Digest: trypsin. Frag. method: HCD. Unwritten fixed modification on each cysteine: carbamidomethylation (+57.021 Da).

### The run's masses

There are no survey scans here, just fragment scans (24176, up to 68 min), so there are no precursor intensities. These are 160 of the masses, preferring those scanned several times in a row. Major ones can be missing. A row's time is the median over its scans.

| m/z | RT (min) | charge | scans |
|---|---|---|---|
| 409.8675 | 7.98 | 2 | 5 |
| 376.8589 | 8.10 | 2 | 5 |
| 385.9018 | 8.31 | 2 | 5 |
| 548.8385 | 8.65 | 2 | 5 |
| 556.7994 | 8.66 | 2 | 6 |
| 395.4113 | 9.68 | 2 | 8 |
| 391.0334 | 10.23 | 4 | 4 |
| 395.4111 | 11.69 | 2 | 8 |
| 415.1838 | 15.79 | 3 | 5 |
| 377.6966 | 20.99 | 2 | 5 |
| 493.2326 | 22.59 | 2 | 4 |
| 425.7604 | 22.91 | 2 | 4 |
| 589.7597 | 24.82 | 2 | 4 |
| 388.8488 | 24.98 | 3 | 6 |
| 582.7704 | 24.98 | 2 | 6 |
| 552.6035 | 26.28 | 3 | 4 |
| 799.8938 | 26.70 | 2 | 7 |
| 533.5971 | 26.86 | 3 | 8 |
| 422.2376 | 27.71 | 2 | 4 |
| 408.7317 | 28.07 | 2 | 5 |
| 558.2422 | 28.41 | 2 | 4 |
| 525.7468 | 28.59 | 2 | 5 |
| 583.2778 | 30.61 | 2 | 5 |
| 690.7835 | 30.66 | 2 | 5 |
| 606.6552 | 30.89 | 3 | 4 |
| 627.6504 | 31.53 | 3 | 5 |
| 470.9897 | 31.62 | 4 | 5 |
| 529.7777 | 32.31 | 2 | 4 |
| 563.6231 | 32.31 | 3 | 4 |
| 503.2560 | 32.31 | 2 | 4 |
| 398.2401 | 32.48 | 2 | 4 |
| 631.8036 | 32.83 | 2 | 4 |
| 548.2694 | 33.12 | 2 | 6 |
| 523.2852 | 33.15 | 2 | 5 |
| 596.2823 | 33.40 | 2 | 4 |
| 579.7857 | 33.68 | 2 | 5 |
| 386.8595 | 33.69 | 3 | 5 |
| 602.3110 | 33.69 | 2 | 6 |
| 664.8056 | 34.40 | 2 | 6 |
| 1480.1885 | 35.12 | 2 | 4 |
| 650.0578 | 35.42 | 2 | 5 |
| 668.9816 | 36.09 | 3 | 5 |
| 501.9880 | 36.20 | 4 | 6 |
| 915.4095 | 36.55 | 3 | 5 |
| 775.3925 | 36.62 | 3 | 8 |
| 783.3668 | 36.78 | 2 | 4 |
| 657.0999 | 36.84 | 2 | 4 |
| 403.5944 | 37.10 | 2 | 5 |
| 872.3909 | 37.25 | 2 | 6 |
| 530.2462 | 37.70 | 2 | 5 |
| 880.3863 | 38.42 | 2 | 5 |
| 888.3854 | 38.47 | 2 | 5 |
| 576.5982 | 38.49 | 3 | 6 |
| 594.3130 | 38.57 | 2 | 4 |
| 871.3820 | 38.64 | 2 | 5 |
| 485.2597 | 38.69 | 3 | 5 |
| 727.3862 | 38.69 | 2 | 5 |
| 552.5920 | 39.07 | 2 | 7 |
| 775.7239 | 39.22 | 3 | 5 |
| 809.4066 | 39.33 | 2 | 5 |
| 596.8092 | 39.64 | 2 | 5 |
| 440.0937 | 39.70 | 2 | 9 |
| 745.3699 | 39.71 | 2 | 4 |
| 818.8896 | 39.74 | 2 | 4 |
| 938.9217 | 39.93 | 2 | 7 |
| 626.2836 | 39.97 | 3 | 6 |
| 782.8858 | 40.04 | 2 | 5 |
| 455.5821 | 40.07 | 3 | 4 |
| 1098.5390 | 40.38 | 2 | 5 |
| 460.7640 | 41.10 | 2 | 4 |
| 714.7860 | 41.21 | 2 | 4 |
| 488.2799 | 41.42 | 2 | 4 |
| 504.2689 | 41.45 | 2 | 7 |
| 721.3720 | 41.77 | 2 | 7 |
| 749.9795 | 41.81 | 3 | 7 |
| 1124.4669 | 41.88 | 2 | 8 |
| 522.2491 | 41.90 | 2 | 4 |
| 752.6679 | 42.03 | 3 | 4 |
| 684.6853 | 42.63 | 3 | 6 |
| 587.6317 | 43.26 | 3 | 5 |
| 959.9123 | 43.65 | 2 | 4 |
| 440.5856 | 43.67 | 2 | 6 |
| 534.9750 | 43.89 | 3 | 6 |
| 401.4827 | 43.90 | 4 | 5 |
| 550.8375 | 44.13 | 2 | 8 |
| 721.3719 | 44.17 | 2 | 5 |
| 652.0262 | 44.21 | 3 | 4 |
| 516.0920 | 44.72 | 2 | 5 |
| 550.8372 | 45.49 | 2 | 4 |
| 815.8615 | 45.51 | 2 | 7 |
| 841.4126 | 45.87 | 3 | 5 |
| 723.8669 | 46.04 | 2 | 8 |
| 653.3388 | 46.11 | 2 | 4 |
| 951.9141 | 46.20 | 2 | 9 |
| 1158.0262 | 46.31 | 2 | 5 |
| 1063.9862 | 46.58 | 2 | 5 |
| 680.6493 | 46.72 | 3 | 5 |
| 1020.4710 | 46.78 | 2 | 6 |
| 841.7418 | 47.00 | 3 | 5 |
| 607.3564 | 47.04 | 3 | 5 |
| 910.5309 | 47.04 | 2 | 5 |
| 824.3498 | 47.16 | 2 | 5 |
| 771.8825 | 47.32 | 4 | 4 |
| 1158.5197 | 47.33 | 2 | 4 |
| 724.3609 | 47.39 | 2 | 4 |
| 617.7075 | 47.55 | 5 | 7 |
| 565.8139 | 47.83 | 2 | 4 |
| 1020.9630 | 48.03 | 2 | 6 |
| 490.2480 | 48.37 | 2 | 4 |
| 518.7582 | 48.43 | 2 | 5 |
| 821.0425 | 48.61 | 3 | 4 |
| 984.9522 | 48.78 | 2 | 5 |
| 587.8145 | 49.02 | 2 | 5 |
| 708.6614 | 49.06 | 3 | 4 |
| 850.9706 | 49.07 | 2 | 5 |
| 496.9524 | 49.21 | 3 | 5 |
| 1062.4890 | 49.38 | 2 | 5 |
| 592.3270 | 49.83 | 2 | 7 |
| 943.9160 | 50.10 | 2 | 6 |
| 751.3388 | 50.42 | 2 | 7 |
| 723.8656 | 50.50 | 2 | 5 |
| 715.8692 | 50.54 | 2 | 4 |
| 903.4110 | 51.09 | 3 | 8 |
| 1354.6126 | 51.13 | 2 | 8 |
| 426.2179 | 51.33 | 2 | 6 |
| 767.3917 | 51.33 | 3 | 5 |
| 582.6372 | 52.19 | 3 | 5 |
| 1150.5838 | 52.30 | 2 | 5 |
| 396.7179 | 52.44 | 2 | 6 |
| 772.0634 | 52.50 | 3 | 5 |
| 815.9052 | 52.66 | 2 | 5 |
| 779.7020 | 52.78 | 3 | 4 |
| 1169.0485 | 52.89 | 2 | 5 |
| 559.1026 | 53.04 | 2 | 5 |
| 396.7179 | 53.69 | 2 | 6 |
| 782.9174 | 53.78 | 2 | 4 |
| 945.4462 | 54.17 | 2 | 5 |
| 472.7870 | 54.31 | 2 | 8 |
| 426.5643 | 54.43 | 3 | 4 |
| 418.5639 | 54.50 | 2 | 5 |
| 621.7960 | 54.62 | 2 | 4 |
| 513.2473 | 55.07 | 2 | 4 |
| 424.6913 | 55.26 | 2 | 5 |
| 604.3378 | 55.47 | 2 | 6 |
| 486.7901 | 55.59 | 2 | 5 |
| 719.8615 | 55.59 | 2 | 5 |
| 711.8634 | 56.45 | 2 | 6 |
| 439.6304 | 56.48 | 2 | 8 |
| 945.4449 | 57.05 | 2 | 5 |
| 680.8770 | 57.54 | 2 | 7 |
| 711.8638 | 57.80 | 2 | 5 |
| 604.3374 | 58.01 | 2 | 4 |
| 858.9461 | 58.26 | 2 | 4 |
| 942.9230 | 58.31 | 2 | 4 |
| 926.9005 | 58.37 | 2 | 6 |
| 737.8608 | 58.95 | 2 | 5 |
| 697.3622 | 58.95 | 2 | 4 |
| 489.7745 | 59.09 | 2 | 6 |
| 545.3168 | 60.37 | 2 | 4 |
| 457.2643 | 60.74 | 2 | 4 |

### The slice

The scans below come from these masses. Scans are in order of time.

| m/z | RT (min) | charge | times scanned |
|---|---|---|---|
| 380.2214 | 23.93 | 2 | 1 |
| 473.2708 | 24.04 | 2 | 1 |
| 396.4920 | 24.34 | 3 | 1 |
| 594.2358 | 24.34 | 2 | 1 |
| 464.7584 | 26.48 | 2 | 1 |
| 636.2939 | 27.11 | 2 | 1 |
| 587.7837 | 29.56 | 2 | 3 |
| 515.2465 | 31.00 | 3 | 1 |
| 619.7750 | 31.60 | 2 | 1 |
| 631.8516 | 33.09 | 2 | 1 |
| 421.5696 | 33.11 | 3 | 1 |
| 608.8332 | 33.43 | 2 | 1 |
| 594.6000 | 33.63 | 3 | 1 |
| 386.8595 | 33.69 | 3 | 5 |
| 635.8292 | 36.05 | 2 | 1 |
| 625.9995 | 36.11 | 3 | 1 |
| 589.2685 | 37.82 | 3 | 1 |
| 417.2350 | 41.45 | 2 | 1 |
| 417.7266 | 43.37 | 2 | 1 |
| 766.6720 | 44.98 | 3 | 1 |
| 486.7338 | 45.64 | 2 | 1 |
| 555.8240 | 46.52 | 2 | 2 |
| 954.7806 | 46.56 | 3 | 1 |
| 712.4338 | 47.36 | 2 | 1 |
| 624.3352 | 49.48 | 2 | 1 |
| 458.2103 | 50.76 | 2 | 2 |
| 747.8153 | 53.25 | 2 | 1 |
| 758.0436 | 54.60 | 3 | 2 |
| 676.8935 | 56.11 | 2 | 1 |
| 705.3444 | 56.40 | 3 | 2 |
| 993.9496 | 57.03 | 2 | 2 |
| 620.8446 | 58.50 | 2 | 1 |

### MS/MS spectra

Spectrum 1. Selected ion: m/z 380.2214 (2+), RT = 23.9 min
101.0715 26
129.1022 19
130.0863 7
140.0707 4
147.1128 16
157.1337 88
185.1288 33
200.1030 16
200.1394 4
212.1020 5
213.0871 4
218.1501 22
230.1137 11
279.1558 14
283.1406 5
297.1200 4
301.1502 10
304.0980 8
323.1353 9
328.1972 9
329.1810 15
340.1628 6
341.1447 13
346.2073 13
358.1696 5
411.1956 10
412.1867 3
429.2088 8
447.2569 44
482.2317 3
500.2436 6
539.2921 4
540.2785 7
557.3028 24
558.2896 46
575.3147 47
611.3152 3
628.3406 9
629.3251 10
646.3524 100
Explained peaks: 147.1128 y1, 218.1501 y2, 346.2073 y3, 447.2569 y4, 575.3147 y5, 646.3524 y6, 185.1288 b2, 129.1022 y1-18, 130.0863 y1-17, 200.1394 y2-18, 328.1972 y3-18, 329.1810 y3-17, 557.3028 y5-18, 558.2896 y5-17, 279.1558 y5-18^2, 628.3406 y6-18, 629.3251 y6-17, 157.1337 a2, 200.1030 int. AQ, 212.1020 int. QT-18, 230.1137 int. QT, 283.1406 int. AQT-18, 301.1502 int. AQT, 340.1628 int. QTQ-18, 358.1696 int. QTQ, 429.2088 int. AQTQ, 101.0715 immonium Q
Peptide matches: {"LAQTQAK": "99%"}

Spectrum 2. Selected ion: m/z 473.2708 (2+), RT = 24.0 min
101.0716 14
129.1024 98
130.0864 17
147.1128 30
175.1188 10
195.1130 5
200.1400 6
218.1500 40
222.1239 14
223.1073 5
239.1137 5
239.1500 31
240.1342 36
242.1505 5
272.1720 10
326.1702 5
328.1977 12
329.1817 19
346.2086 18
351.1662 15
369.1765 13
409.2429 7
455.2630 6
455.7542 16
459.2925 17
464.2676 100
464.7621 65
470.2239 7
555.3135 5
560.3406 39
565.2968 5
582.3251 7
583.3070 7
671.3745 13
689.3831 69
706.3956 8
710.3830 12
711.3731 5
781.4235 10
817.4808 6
Explained peaks: 147.1128 y1, 218.1500 y2, 346.2086 y3, 459.2925 y4, 560.3406 y5, 689.3831 y6, 817.4808 y7, 409.2429 y7^2, 129.1024 y1-18, 130.0864 y1-17, 200.1400 y2-18, 328.1977 y3-18, 329.1817 y3-17, 671.3745 y6-18, 239.1500 b2-18, 240.1342 b2-17, 369.1765 b3-17, 470.2239 b4-17, 582.3251 b5-18, 583.3070 b5-17, 710.3830 b6-18, 711.3731 b6-17, 781.4235 b7-18, 101.0716 a1, 464.2676 parent-18^2, 464.7621 parent-17^2, 242.1505 int. IQ
Peptide matches: {"QKETIQAK": "99%"}

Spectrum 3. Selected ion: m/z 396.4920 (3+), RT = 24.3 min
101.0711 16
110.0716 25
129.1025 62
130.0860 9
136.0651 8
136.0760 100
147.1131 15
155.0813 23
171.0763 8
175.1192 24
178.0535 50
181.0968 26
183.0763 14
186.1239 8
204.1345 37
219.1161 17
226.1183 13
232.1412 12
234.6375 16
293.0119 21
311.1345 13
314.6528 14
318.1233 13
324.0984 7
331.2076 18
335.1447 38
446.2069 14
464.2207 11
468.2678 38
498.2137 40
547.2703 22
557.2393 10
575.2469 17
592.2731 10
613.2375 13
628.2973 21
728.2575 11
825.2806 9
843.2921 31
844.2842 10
Explained peaks: 175.1192 y1, 335.1447 y2, 498.2137 y3, 613.2375 y4, 728.2575 y5, 843.2921 y6, 318.1233 y2-17, 825.2806 y6-18, 136.0760 immonium Y
Peptide matches: {"TDKDDDYCR": "99%"}

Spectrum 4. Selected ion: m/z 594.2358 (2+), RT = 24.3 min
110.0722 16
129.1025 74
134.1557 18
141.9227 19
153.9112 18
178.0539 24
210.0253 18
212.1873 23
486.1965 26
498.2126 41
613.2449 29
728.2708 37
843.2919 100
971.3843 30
Same neutral mass as scan 3, in a different charge state and at about the same time. Shared peaks include scan 3's y3, y4, y5 and y6.
Explained peaks: 498.2126 y3, 613.2449 y4, 728.2708 y5, 843.2919 y6, 971.3843 y7, 486.1965 y7^2
Peptide matches: {"TDKDDDYCR": "99%"}

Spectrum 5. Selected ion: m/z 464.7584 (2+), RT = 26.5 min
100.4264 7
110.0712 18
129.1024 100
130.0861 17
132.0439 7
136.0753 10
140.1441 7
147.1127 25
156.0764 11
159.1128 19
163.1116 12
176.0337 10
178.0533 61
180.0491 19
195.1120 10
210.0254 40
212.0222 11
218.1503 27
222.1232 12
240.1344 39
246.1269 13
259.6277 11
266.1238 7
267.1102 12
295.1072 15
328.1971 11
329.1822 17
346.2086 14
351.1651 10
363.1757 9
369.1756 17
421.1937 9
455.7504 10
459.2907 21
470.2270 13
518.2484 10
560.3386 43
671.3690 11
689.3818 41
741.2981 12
Against scan 2, the neutral mass is about 17.02 Da lighter. Recurring here: that scan's y1, y2, y3, y4, y5 and y6.
Explained peaks: 147.1127 y1, 218.1503 y2, 346.2086 y3, 459.2907 y4, 560.3386 y5, 689.3818 y6, 240.1344 b2, 369.1756 b3, 470.2270 b4, 129.1024 y1-18, 130.0861 y1-17, 328.1971 y3-18, 329.1822 y3-17, 671.3690 y6-18, 222.1232 b2-18, 351.1651 b3-18, 455.7504 parent-18^2
Peptide matches: {"(pyro)-QKETIQAK": "99%"}

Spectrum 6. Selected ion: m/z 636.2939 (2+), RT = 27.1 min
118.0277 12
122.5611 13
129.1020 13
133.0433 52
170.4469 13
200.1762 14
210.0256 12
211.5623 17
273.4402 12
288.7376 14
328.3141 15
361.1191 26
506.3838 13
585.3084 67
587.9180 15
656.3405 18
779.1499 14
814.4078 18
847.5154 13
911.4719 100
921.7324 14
Explained peaks: 585.3084 y7, 656.3405 y8, 814.4078 y10, 911.4719 y11, 361.1191 b3, 133.0433 immonium C(cam)
Peptide matches: {"EACPSAAPGAGAGR": "90%"}

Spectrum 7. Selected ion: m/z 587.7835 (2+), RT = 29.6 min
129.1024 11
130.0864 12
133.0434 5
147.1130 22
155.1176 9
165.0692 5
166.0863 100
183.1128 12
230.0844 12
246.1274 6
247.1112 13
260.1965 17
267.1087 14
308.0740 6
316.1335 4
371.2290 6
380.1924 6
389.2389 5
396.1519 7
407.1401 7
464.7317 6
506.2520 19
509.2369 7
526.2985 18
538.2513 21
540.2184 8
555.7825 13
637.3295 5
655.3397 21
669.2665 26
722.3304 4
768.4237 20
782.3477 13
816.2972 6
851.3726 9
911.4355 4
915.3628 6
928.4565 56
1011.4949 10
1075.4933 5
Explained peaks: 147.1130 y1, 260.1965 y2, 389.2389 y3, 526.2985 y4, 655.3397 y5, 768.4237 y6, 928.4565 y7, 464.7317 y7^2, 1075.4933 y8, 538.2513 y8^2, 247.1112 b2, 407.1401 b3, 915.3628 b7, 129.1024 y1-18, 130.0864 y1-17, 371.2290 y3-18, 637.3295 y5-18, 911.4355 y7-17, 1011.4949 y8-64, 506.2520 y8-64^2, 183.1128 b2-64, 722.3304 b6-64, 851.3726 b7-64, 555.7825 parent-64^2, 267.1087 int. EH, 308.0740 int. M(ox)C, 380.1924 int. IEH, 396.1519 int. EHE, 509.2369 int. IEHE, 133.0434 immonium C(cam)
Peptide matches: {"VM(ox)CIEHEIK": "99%"}

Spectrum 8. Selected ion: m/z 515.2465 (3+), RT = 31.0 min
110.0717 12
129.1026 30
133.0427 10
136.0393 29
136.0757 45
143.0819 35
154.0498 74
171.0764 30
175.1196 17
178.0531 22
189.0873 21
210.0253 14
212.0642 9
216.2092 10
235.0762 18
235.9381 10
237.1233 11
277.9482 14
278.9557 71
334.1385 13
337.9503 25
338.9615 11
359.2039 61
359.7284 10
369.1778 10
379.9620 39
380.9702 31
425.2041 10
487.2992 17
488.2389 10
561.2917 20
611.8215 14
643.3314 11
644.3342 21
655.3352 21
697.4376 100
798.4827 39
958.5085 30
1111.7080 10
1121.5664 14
Explained peaks: 175.1196 y1, 359.2039 y3, 487.2992 y4, 697.4376 y6, 798.4827 y7, 958.5085 y8, 1121.5664 y9, 561.2917 y9^2, 611.8215 y10^2, 655.3352 y11^2, 235.0762 b2, 171.0764 b2-64, 133.0427 immonium C(cam), 136.0757 immonium Y
Peptide matches: {"SM(ox)STYCTPLKPSR": "99%"}

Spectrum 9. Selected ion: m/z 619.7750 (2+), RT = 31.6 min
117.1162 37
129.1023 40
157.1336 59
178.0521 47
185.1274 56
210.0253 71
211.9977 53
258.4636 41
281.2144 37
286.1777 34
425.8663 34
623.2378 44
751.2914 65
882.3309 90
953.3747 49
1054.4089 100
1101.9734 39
Explained peaks: 623.2378 y4, 751.2914 y5, 882.3309 y6, 953.3747 y7, 1054.4089 y8, 185.1274 b2, 286.1777 b3, 157.1336 a2
Peptide matches: {"ALTAMQCCQR": "99%"}

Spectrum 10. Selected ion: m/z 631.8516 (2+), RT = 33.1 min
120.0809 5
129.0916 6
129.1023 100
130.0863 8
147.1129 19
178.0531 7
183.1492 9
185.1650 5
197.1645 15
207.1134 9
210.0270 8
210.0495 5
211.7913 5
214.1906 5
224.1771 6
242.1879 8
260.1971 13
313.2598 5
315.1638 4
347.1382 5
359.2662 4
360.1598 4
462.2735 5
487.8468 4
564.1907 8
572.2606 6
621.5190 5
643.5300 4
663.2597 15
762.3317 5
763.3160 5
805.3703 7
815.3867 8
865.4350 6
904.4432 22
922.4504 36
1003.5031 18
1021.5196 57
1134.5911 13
Explained peaks: 147.1129 y1, 260.1971 y2, 359.2662 y3, 865.4350 y7, 922.4504 y8, 1021.5196 y9, 242.1879 b2, 805.3703 b7, 904.4432 b8, 1003.5031 b9, 129.1023 y1-18, 130.0863 y1-17, 224.1771 b2-18, 214.1906 a2, 313.2598 a3, 347.1382 int. SCV
Peptide matches: {"KIVGCSCVVIK": "99%"}

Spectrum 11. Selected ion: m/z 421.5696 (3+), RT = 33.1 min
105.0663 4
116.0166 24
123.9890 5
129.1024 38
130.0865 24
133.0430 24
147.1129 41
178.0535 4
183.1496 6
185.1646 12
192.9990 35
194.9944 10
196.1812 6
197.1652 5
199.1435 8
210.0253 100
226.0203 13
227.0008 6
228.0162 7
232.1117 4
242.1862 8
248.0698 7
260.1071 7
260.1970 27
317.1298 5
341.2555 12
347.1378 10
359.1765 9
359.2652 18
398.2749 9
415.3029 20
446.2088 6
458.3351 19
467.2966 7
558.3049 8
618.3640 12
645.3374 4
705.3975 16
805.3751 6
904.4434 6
The same neutral mass as scan 10, in a different charge state and at about the same time. Recurring here: that scan's b2, b7, b8, y1, y2 and y3.
Explained peaks: 147.1129 y1, 260.1970 y2, 359.2652 y3, 458.3351 y4, 618.3640 y5, 705.3975 y6, 242.1862 b2, 341.2555 b3, 398.2749 b4, 558.3049 b5, 645.3374 b6, 805.3751 b7, 904.4434 b8, 129.1024 y1-18, 130.0865 y1-17, 317.1298 int. VGC, 347.1378 int. SCV, 359.1765 int. CVV, 446.2088 int. SCVV, 133.0430 immonium C(cam)
Peptide matches: {"KIVGCSCVVIK": "99%"}

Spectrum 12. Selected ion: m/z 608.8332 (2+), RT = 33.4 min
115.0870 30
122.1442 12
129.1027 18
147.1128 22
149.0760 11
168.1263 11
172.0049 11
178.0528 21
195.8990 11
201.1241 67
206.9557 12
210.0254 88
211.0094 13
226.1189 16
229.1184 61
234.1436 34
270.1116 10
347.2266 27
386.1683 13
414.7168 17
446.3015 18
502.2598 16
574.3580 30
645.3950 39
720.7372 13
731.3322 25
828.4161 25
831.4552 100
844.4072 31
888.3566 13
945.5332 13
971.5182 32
Explained peaks: 147.1128 y1, 234.1436 y2, 347.2266 y3, 446.3015 y4, 574.3580 y6, 645.3950 y7, 831.4552 y9, 229.1184 b2, 129.1027 y1-18, 201.1241 a2
Peptide matches: {"VERGEAGAVLSK with an M+1 precursor": "90%"}

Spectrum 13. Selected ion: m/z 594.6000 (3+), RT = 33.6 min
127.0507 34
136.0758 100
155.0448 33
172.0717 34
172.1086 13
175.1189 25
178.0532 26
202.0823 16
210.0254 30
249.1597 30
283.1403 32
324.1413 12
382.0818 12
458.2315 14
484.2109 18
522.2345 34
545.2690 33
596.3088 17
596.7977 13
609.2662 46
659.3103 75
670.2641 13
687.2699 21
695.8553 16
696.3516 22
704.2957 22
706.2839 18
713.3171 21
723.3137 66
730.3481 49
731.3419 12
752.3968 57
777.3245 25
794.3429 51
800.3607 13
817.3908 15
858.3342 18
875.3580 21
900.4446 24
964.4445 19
Explained peaks: 175.1189 y1, 522.2345 y4, 609.2662 y5, 723.3137 y6, 794.3429 y7, 964.4445 y9, 172.0717 b2, 875.3580 b9, 545.2690 y5-64, 659.3103 y6-64, 706.2839 y6-17, 730.3481 y7-64, 777.3245 y7-17, 155.0448 b2-17, 858.3342 b9-17, 202.0823 int. SN, 283.1403 int. PGQ, 136.0758 immonium Y
Peptide matches: {"GNPGQSNYGLANSAM(ox)ER": "99%"}

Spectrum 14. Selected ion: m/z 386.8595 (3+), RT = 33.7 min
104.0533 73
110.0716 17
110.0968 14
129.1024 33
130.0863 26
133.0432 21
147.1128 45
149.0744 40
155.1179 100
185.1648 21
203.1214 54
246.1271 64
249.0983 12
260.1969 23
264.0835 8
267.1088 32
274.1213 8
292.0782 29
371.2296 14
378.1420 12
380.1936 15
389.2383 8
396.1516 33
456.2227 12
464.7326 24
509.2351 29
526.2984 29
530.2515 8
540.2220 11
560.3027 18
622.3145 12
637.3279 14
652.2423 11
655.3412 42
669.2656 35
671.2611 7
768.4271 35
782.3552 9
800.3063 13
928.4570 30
Against scan 7, this peptide measures about 16.00 Da lighter. Shared peaks include that scan's y1, y2, y3, y4, y5, y6, y7 and y7^2. Moved by the same mass, divided by the ion's charge: scan 7's y8^2 to 530.2515.
Explained peaks: 147.1128 y1, 260.1969 y2, 389.2383 y3, 526.2984 y4, 655.3412 y5, 768.4271 y6, 928.4570 y7, 464.7326 y7^2, 530.2515 y8^2, 129.1024 y1-18, 130.0863 y1-17, 371.2296 y3-18, 637.3279 y5-18, 456.2227 y7-17^2, 203.1214 a2, 246.1271 int. CI-28, 249.0983 int. EH-18, 264.0835 int. MC-28, 267.1088 int. EH, 274.1213 int. CI, 292.0782 int. MC, 378.1420 int. EHE-18, 380.1936 int. IEH, 396.1516 int. EHE, 509.2351 int. IEHE, 540.2220 int. CIEH, 104.0533 immonium M, 110.0716 immonium H, 133.0432 immonium C(cam)
Peptide matches: {"VMCIEHEIK": "99%"}

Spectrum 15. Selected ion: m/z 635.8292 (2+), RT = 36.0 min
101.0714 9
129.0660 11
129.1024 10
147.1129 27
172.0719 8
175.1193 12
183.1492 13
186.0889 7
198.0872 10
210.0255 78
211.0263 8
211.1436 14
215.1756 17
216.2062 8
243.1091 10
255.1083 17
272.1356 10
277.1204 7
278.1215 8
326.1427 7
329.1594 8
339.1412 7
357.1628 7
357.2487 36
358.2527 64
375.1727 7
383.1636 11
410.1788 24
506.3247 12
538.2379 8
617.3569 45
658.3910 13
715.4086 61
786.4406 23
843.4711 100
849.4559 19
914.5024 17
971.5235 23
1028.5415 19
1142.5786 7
Explained peaks: 175.1193 y1, 658.3910 y6, 715.4086 y7, 786.4406 y8, 843.4711 y9, 914.5024 y10, 971.5235 y11, 1028.5415 y12, 1142.5786 y14, 129.0660 b2, 186.0889 b3, 243.1091 b4, 339.1412 b6-18, 410.1788 b7-18, 538.2379 b9-18, 101.0714 a2, 172.0719 int. GGG
Peptide matches: {"GAGGGGAGAGGAELLR": "99%"}

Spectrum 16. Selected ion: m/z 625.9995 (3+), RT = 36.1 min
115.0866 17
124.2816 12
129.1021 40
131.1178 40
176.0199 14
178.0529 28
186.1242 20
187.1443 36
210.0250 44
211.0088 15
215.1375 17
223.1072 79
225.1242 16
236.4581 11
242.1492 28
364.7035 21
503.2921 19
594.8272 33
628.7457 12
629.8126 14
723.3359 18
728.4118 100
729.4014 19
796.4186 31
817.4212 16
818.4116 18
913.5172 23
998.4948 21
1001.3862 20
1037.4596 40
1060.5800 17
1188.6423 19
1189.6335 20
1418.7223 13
Explained peaks: 503.2921 y5, 728.4118 y7, 364.7035 y7^2, 913.5172 y9, 1060.5800 y10, 1188.6423 y12, 594.8272 y12^2, 817.4212 y16^2, 242.1492 b2, 729.4014 y14-18^2, 225.1242 b2-17
Peptide matches: {"LQTGMRGAFGKPQGTVAR with an M+1 precursor": "70%", "LQ(deam)TGMRGAFGKPQGTVAR": "10%"}

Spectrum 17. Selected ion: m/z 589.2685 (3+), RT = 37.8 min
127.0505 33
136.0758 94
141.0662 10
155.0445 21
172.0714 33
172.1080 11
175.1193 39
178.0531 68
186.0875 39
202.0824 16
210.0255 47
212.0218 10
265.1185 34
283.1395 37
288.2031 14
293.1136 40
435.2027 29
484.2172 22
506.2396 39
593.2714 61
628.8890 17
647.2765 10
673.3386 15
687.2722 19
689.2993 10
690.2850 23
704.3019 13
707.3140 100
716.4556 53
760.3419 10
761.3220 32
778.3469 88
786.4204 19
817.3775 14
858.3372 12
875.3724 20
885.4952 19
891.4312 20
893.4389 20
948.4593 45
Relative to scan 13, the neutral mass is about 15.99 Da lighter. Shared peaks include scan 13's b2, b9 and y1. Shifted by that mass: scan 13's y4 to 506.2396, y5 to 593.2714, y6 to 707.3140, y7 to 778.3469, y9 to 948.4593.
Explained peaks: 175.1193 y1, 435.2027 y3, 506.2396 y4, 593.2714 y5, 707.3140 y6, 778.3469 y7, 891.4312 y8, 948.4593 y9, 172.0714 b2, 875.3724 b9, 689.2993 y6-18, 690.2850 y6-17, 760.3419 y7-18, 761.3220 y7-17, 155.0445 b2-17, 858.3372 b9-17, 186.0875 int. GQ, 202.0824 int. SN, 283.1395 int. PGQ, 484.2172 int. PGQSN, 647.2765 int. PGQSNY, 136.0758 immonium Y
Peptide matches: {"GNPGQSNYGLANSAMER": "99%"}

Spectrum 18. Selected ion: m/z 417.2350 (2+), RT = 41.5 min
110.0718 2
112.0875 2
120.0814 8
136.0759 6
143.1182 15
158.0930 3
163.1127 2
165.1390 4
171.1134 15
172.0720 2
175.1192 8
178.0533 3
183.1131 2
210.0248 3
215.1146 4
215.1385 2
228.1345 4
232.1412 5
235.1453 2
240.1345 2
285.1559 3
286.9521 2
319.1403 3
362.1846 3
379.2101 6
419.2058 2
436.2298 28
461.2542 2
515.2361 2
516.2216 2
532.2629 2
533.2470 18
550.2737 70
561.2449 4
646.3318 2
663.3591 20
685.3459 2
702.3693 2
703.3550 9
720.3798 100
Explained peaks: 175.1192 y1, 232.1412 y2, 379.2101 y3, 436.2298 y4, 550.2737 y5, 663.3591 y6, 720.3798 y7, 171.1134 b2, 158.0930 y1-17, 215.1146 y2-17, 362.1846 y3-17, 419.2058 y4-17, 533.2470 y5-17, 646.3318 y6-17, 703.3550 y7-17, 143.1182 a2, 172.0720 int. NG, 228.1345 int. IN, 285.1559 int. GIN, 319.1403 int. NGF, 112.0875 immonium R-17, 120.0814 immonium F
Peptide matches: {"IGINGFGR": "99%"}

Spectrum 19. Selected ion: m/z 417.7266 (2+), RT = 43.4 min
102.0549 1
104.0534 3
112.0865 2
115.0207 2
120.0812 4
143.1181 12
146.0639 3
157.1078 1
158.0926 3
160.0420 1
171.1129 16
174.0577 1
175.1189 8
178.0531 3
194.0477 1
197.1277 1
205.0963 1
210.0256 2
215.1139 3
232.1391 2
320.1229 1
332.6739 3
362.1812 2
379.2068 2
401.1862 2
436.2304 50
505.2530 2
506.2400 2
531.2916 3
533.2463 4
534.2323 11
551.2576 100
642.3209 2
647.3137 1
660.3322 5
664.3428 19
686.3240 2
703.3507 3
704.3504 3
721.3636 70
Relative to scan 18, this peptide measures about 0.98 Da heavier. Shared peaks include scan 18's b2, y1, y2, y3 and y4. Shifted by that mass: scan 18's y5 to 551.2576, y6 to 664.3428, y7 to 721.3636.
Explained peaks: 175.1189 y1, 232.1391 y2, 379.2068 y3, 436.2304 y4, 551.2576 y5, 664.3428 y6, 332.6739 y6^2, 721.3636 y7, 171.1129 b2, 660.3322 b7, 157.1078 y1-18, 158.0926 y1-17, 215.1139 y2-17, 362.1812 y3-17, 534.2323 y5-17, 647.3137 y6-17, 642.3209 b7-18, 143.1181 a2, 205.0963 int. GF, 320.1229 int. N(deam)GF, 112.0865 immonium R-17, 120.0812 immonium F
Peptide matches: {"IGIN(deam)GFGR": "99%"}

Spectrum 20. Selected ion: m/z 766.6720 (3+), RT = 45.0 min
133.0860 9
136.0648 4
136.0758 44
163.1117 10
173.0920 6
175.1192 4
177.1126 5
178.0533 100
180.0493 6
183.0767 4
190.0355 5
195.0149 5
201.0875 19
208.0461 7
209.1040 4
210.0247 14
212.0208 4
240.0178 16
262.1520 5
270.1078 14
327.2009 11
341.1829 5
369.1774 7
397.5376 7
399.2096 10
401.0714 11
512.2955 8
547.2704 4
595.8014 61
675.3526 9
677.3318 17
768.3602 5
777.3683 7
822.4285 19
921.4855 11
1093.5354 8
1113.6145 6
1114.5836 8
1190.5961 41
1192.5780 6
Explained peaks: no assignments
Peptide matches: no peptide assigned

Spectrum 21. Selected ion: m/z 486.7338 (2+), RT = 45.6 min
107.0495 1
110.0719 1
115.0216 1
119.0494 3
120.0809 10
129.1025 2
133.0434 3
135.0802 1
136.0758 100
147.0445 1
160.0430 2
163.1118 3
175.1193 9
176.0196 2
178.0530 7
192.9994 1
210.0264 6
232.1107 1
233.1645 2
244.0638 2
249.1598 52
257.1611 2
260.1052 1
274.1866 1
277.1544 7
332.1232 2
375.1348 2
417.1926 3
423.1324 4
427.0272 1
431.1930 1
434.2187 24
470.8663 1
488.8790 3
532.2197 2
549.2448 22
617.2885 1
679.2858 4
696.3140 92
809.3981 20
Explained peaks: 175.1193 y1, 274.1866 y2, 434.2187 y3, 549.2448 y4, 696.3140 y5, 809.3981 y6, 277.1544 b2, 257.1611 y2-17, 417.1926 y3-17, 532.2197 y4-17, 679.2858 y5-17, 249.1598 a2, 232.1107 int. CV-28, 260.1052 int. CV, 375.1348 int. DCV, 423.1324 int. FDC, 120.0809 immonium F, 133.0434 immonium C(cam), 136.0758 immonium Y
Peptide matches: {"YLFDCVR": "99%"}

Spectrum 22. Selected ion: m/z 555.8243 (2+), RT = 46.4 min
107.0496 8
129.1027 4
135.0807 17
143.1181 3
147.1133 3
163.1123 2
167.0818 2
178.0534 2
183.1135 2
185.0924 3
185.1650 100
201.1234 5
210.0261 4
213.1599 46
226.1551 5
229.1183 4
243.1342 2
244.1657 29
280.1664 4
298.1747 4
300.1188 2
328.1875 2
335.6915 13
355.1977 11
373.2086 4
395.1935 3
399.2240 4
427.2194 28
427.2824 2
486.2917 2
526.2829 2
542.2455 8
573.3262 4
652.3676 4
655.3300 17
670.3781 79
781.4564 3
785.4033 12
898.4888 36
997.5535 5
Explained peaks: 147.1133 y1, 244.1657 y2, 373.2086 y3, 486.2917 y4, 573.3262 y5, 670.3781 y6, 335.6915 y6^2, 785.4033 y7, 898.4888 y8, 997.5535 y9, 213.1599 b2, 129.1027 y1-18, 226.1551 y2-18, 355.1977 y3-18, 652.3676 y6-18, 185.1650 a2, 167.0818 int. PS-18, 183.1135 int. SL-18, 185.0924 int. PS, 201.1234 int. SL, 229.1183 int. LD, 243.1342 int. LE, 280.1664 int. PSL-18, 298.1747 int. PSL, 300.1188 int. DPS, 328.1875 int. VLD, 427.2194 int. PSLE
Peptide matches: {"LVLDPSLEPK": "99%"}

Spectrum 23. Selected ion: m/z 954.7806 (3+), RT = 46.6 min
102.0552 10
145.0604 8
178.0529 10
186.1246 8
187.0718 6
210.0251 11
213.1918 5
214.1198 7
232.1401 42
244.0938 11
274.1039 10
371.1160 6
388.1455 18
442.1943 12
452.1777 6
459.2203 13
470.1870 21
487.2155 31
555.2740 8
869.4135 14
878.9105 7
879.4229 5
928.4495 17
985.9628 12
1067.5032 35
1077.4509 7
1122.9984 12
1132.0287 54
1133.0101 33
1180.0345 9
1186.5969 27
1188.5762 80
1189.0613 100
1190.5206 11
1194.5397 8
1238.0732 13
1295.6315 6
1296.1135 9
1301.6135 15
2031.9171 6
Explained peaks: 232.1401 y2, 869.4135 y8, 1186.5969 y11, 1301.6135 y12, 878.9105 y16^2, 928.4495 y17^2, 985.9628 y18^2, 1067.5032 y19^2, 1132.0287 y20^2, 1188.5762 y21^2, 145.0604 b2, 274.1039 b3, 388.1455 b4, 487.2155 b5, 1122.9984 y20-18^2, 1180.0345 y21-17^2, 371.1160 b4-17, 470.1870 b5-17, 459.2203 a5, 186.1246 int. NV-28, 187.0718 int. GE, 214.1198 int. NV, 244.0938 int. EN, 102.0552 immonium E
Peptide matches: {"SGENVIEYDVSRPDDGFITGHNIDGR": "99%"}

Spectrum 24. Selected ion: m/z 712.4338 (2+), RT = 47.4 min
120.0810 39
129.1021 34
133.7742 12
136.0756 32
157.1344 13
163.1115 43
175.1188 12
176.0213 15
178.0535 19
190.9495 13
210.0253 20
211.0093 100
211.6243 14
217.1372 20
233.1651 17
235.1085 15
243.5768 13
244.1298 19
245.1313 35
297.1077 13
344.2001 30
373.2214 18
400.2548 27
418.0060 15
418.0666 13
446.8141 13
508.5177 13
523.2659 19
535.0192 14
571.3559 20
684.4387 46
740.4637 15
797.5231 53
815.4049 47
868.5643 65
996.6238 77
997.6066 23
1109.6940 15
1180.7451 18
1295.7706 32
Explained peaks: 175.1188 y1, 373.2214 y3, 571.3559 y5, 684.4387 y6, 797.5231 y7, 868.5643 y8, 996.6238 y9, 1109.6940 y10, 1180.7451 y11, 1295.7706 y12, 244.1298 b2
Peptide matches: {"KDAIQALIVVPTR": "99%"}

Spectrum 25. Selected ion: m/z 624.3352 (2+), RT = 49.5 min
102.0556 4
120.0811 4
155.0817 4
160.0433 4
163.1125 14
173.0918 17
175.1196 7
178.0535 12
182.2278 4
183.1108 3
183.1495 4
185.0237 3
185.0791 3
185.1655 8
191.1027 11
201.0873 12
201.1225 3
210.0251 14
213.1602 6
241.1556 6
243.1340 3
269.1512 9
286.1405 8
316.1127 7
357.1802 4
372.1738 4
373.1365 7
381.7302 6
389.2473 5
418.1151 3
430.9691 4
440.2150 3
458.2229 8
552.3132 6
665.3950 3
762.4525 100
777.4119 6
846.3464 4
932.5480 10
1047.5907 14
Explained peaks: 175.1196 y1, 389.2473 y3, 552.3132 y4, 665.3950 y5, 762.4525 y6, 381.7302 y6^2, 932.5480 y8, 1047.5907 y9, 201.0873 b2, 316.1127 b3, 373.1365 b4, 173.0918 a2, 286.1405 int. DGL, 102.0556 immonium E
Peptide matches: {"AEDGLPLYTIR": "99%"}

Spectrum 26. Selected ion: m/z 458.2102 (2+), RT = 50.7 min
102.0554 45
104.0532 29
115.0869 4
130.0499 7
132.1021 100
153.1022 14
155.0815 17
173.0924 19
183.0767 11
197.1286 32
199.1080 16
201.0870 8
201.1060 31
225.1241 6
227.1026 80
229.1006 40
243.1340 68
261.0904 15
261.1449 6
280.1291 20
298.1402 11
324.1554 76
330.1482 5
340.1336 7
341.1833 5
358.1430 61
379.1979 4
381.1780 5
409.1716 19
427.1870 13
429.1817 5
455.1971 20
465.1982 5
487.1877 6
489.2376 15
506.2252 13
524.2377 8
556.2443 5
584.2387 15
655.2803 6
Explained peaks: 132.1021 y1, 261.1449 y2, 489.2376 y4, 201.0870 b2, 298.1402 b3, 427.1870 b4, 524.2377 b5, 655.2803 b6, 243.1340 y2-18, 183.0767 b2-18, 280.1291 b3-18, 409.1716 b4-18, 506.2252 b5-18, 102.0554 a1, 173.0924 a2, 199.1080 int. PE-28, 201.1060 int. PM-28, 227.1026 int. PE, 229.1006 int. PM, 261.0904 int. ME, 324.1554 int. PEP, 340.1336 int. EPM-18, 358.1430 int. EPM, 455.1971 int. PEPM, 487.1877 int. EPME, 584.2387 int. PEPME, 104.0532 immonium M
Peptide matches: {"EAPEPMEL": "99%"}

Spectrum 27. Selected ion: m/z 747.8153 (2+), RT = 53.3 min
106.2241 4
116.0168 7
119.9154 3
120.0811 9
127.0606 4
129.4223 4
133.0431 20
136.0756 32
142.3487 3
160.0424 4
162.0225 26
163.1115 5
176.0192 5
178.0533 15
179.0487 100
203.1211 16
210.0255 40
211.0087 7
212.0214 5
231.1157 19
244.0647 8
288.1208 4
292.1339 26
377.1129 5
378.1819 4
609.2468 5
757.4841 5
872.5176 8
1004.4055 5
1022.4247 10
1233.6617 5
Explained peaks: 179.0487 y1, 292.1339 y2, 231.1157 b2, 378.1819 b3, 1022.4247 b11-18, 203.1211 a2, 120.0811 immonium F, 133.0431 immonium C(cam), 136.0756 immonium Y
Peptide matches: {"MVFTSSADGGSYIC": "80%"}

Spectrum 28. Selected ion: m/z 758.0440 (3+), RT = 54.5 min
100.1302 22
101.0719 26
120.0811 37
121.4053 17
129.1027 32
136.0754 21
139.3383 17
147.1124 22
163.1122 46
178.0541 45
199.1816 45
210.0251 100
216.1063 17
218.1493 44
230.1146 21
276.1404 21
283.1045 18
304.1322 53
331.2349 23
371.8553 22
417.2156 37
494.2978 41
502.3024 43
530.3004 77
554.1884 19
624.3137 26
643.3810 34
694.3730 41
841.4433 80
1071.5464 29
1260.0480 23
Explained peaks: 147.1124 y1, 218.1493 y2, 331.2349 y3, 494.2978 y4, 694.3730 y6, 841.4433 y7, 530.3004 b5, 643.3810 b6, 129.1027 y1-18, 199.1816 a2, 502.3024 a5, 230.1146 int. TQ, 304.1322 int. M(ox)GV, 417.2156 int. IM(ox)GV, 101.0719 immonium Q, 120.0811 immonium F, 136.0754 immonium Y
Peptide matches: {"LIM(ox)GVIGDQGDSTQFAEYIAK": "90%"}

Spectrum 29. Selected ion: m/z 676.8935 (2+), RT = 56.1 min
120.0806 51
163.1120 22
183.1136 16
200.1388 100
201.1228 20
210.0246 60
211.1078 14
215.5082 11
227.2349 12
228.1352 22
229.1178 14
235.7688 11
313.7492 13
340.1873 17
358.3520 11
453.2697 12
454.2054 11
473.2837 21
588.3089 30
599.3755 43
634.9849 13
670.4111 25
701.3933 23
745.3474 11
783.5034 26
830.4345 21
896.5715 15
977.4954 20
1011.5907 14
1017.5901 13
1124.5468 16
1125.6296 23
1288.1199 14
Explained peaks: 599.3755 y5, 670.4111 y6, 783.5034 y7, 896.5715 y8, 1011.5907 y9, 1125.6296 y10, 228.1352 b2, 211.1078 b2-17, 200.1388 a2, 340.1873 int. PEL, 453.2697 int. PELL
Peptide matches: {"NINDIIAPELLK": "99%"}

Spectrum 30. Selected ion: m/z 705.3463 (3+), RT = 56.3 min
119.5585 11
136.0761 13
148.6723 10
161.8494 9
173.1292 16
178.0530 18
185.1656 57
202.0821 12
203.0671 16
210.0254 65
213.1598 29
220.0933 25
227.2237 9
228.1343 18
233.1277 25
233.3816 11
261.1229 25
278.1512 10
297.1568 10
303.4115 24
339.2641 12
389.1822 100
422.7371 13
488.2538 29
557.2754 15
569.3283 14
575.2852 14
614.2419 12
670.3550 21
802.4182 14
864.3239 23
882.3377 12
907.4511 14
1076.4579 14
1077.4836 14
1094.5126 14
Explained peaks: no assignments
Peptide matches: unassigned

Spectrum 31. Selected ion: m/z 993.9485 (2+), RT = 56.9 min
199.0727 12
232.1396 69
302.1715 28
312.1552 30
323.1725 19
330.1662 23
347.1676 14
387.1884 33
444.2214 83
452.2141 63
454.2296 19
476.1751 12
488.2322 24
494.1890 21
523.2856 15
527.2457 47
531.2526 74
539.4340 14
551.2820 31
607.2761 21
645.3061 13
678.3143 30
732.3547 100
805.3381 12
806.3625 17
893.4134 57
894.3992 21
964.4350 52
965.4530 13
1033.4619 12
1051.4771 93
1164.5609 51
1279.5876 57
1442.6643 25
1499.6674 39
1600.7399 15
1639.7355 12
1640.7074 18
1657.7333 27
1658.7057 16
Explained peaks: 232.1396 y2, 347.1676 y3, 444.2214 y4, 531.2526 y5, 678.3143 y6, 893.4134 y8, 964.4350 y9, 1051.4771 y10, 1164.5609 y11, 1279.5876 y12, 1442.6643 y13, 1499.6674 y14, 1600.7399 y15, 1657.7333 y16, 330.1662 b3, 387.1884 b4, 488.2322 b5, 1033.4619 y10-18, 1639.7355 y16-18, 1640.7074 y16-17, 199.0727 b2-18, 312.1552 b3-18, 527.2457 b6-18, 805.3381 b8-18, 302.1715 a3
Peptide matches: {"(ac)-SSIGTGYDLSASQFSPDGR": "90%"}

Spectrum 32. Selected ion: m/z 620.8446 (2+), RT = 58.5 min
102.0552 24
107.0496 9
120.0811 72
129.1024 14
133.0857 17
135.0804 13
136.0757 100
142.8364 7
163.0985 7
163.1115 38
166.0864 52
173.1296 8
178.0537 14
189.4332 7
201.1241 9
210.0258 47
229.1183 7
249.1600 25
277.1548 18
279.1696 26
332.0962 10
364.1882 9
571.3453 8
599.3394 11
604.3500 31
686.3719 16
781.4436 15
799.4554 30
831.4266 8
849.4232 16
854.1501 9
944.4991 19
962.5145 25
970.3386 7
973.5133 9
Explained peaks: 166.0864 y1, 279.1696 y2, 229.1183 b2, 599.3394 b5, 686.3719 b6, 799.4554 b7, 962.5145 b8, 781.4436 b7-18, 944.4991 b8-18, 201.1241 a2, 571.3453 a5, 249.1600 int. IY-28, 277.1548 int. IY, 364.1882 int. SIY, 102.0552 immonium E, 120.0811 immonium F, 136.0757 immonium Y
Peptide matches: {"IDKLESIYLF": "99%"}

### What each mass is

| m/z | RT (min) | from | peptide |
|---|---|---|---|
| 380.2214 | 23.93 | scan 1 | LAQTQAK |
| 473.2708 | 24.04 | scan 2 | QKETIQAK |
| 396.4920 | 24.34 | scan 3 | TDKDDDYCR |
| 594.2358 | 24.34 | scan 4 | TDKDDDYCR |
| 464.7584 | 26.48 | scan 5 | (pyro)-QKETIQAK |
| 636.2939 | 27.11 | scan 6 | EACPSAAPGAGAGR |
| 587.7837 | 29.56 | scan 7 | VM(ox)CIEHEIK |
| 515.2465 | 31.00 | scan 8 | SM(ox)STYCTPLKPSR |
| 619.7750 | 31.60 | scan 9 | ALTAMQCCQR |
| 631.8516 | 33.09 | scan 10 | KIVGCSCVVIK |
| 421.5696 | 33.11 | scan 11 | KIVGCSCVVIK |
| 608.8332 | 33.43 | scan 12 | VERGEAGAVLSK with an M+1 precursor |
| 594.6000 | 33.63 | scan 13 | GNPGQSNYGLANSAM(ox)ER |
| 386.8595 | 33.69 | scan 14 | VMCIEHEIK |
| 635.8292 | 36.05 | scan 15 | GAGGGGAGAGGAELLR |
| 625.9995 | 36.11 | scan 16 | LQTGMRGAFGKPQGTVAR with an M+1 precursor (uncertain) |
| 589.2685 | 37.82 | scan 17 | GNPGQSNYGLANSAMER |
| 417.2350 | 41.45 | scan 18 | IGINGFGR |
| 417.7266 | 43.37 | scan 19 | IGIN(deam)GFGR |
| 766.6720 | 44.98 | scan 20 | unknown |
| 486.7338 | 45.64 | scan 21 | YLFDCVR |
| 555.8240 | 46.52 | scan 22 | LVLDPSLEPK |
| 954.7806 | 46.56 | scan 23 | SGENVIEYDVSRPDDGFITGHNIDGR |
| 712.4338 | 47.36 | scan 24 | KDAIQALIVVPTR |
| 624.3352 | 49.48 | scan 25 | AEDGLPLYTIR |
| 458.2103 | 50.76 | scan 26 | EAPEPMEL |
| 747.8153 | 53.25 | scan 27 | MVFTSSADGGSYIC (uncertain) |
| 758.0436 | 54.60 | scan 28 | LIM(ox)GVIGDQGDSTQFAEYIAK |
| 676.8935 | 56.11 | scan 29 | NINDIIAPELLK |
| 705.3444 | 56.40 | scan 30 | unknown |
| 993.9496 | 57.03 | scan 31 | (ac)-SSIGTGYDLSASQFSPDGR |
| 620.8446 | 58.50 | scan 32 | IDKLESIYLF |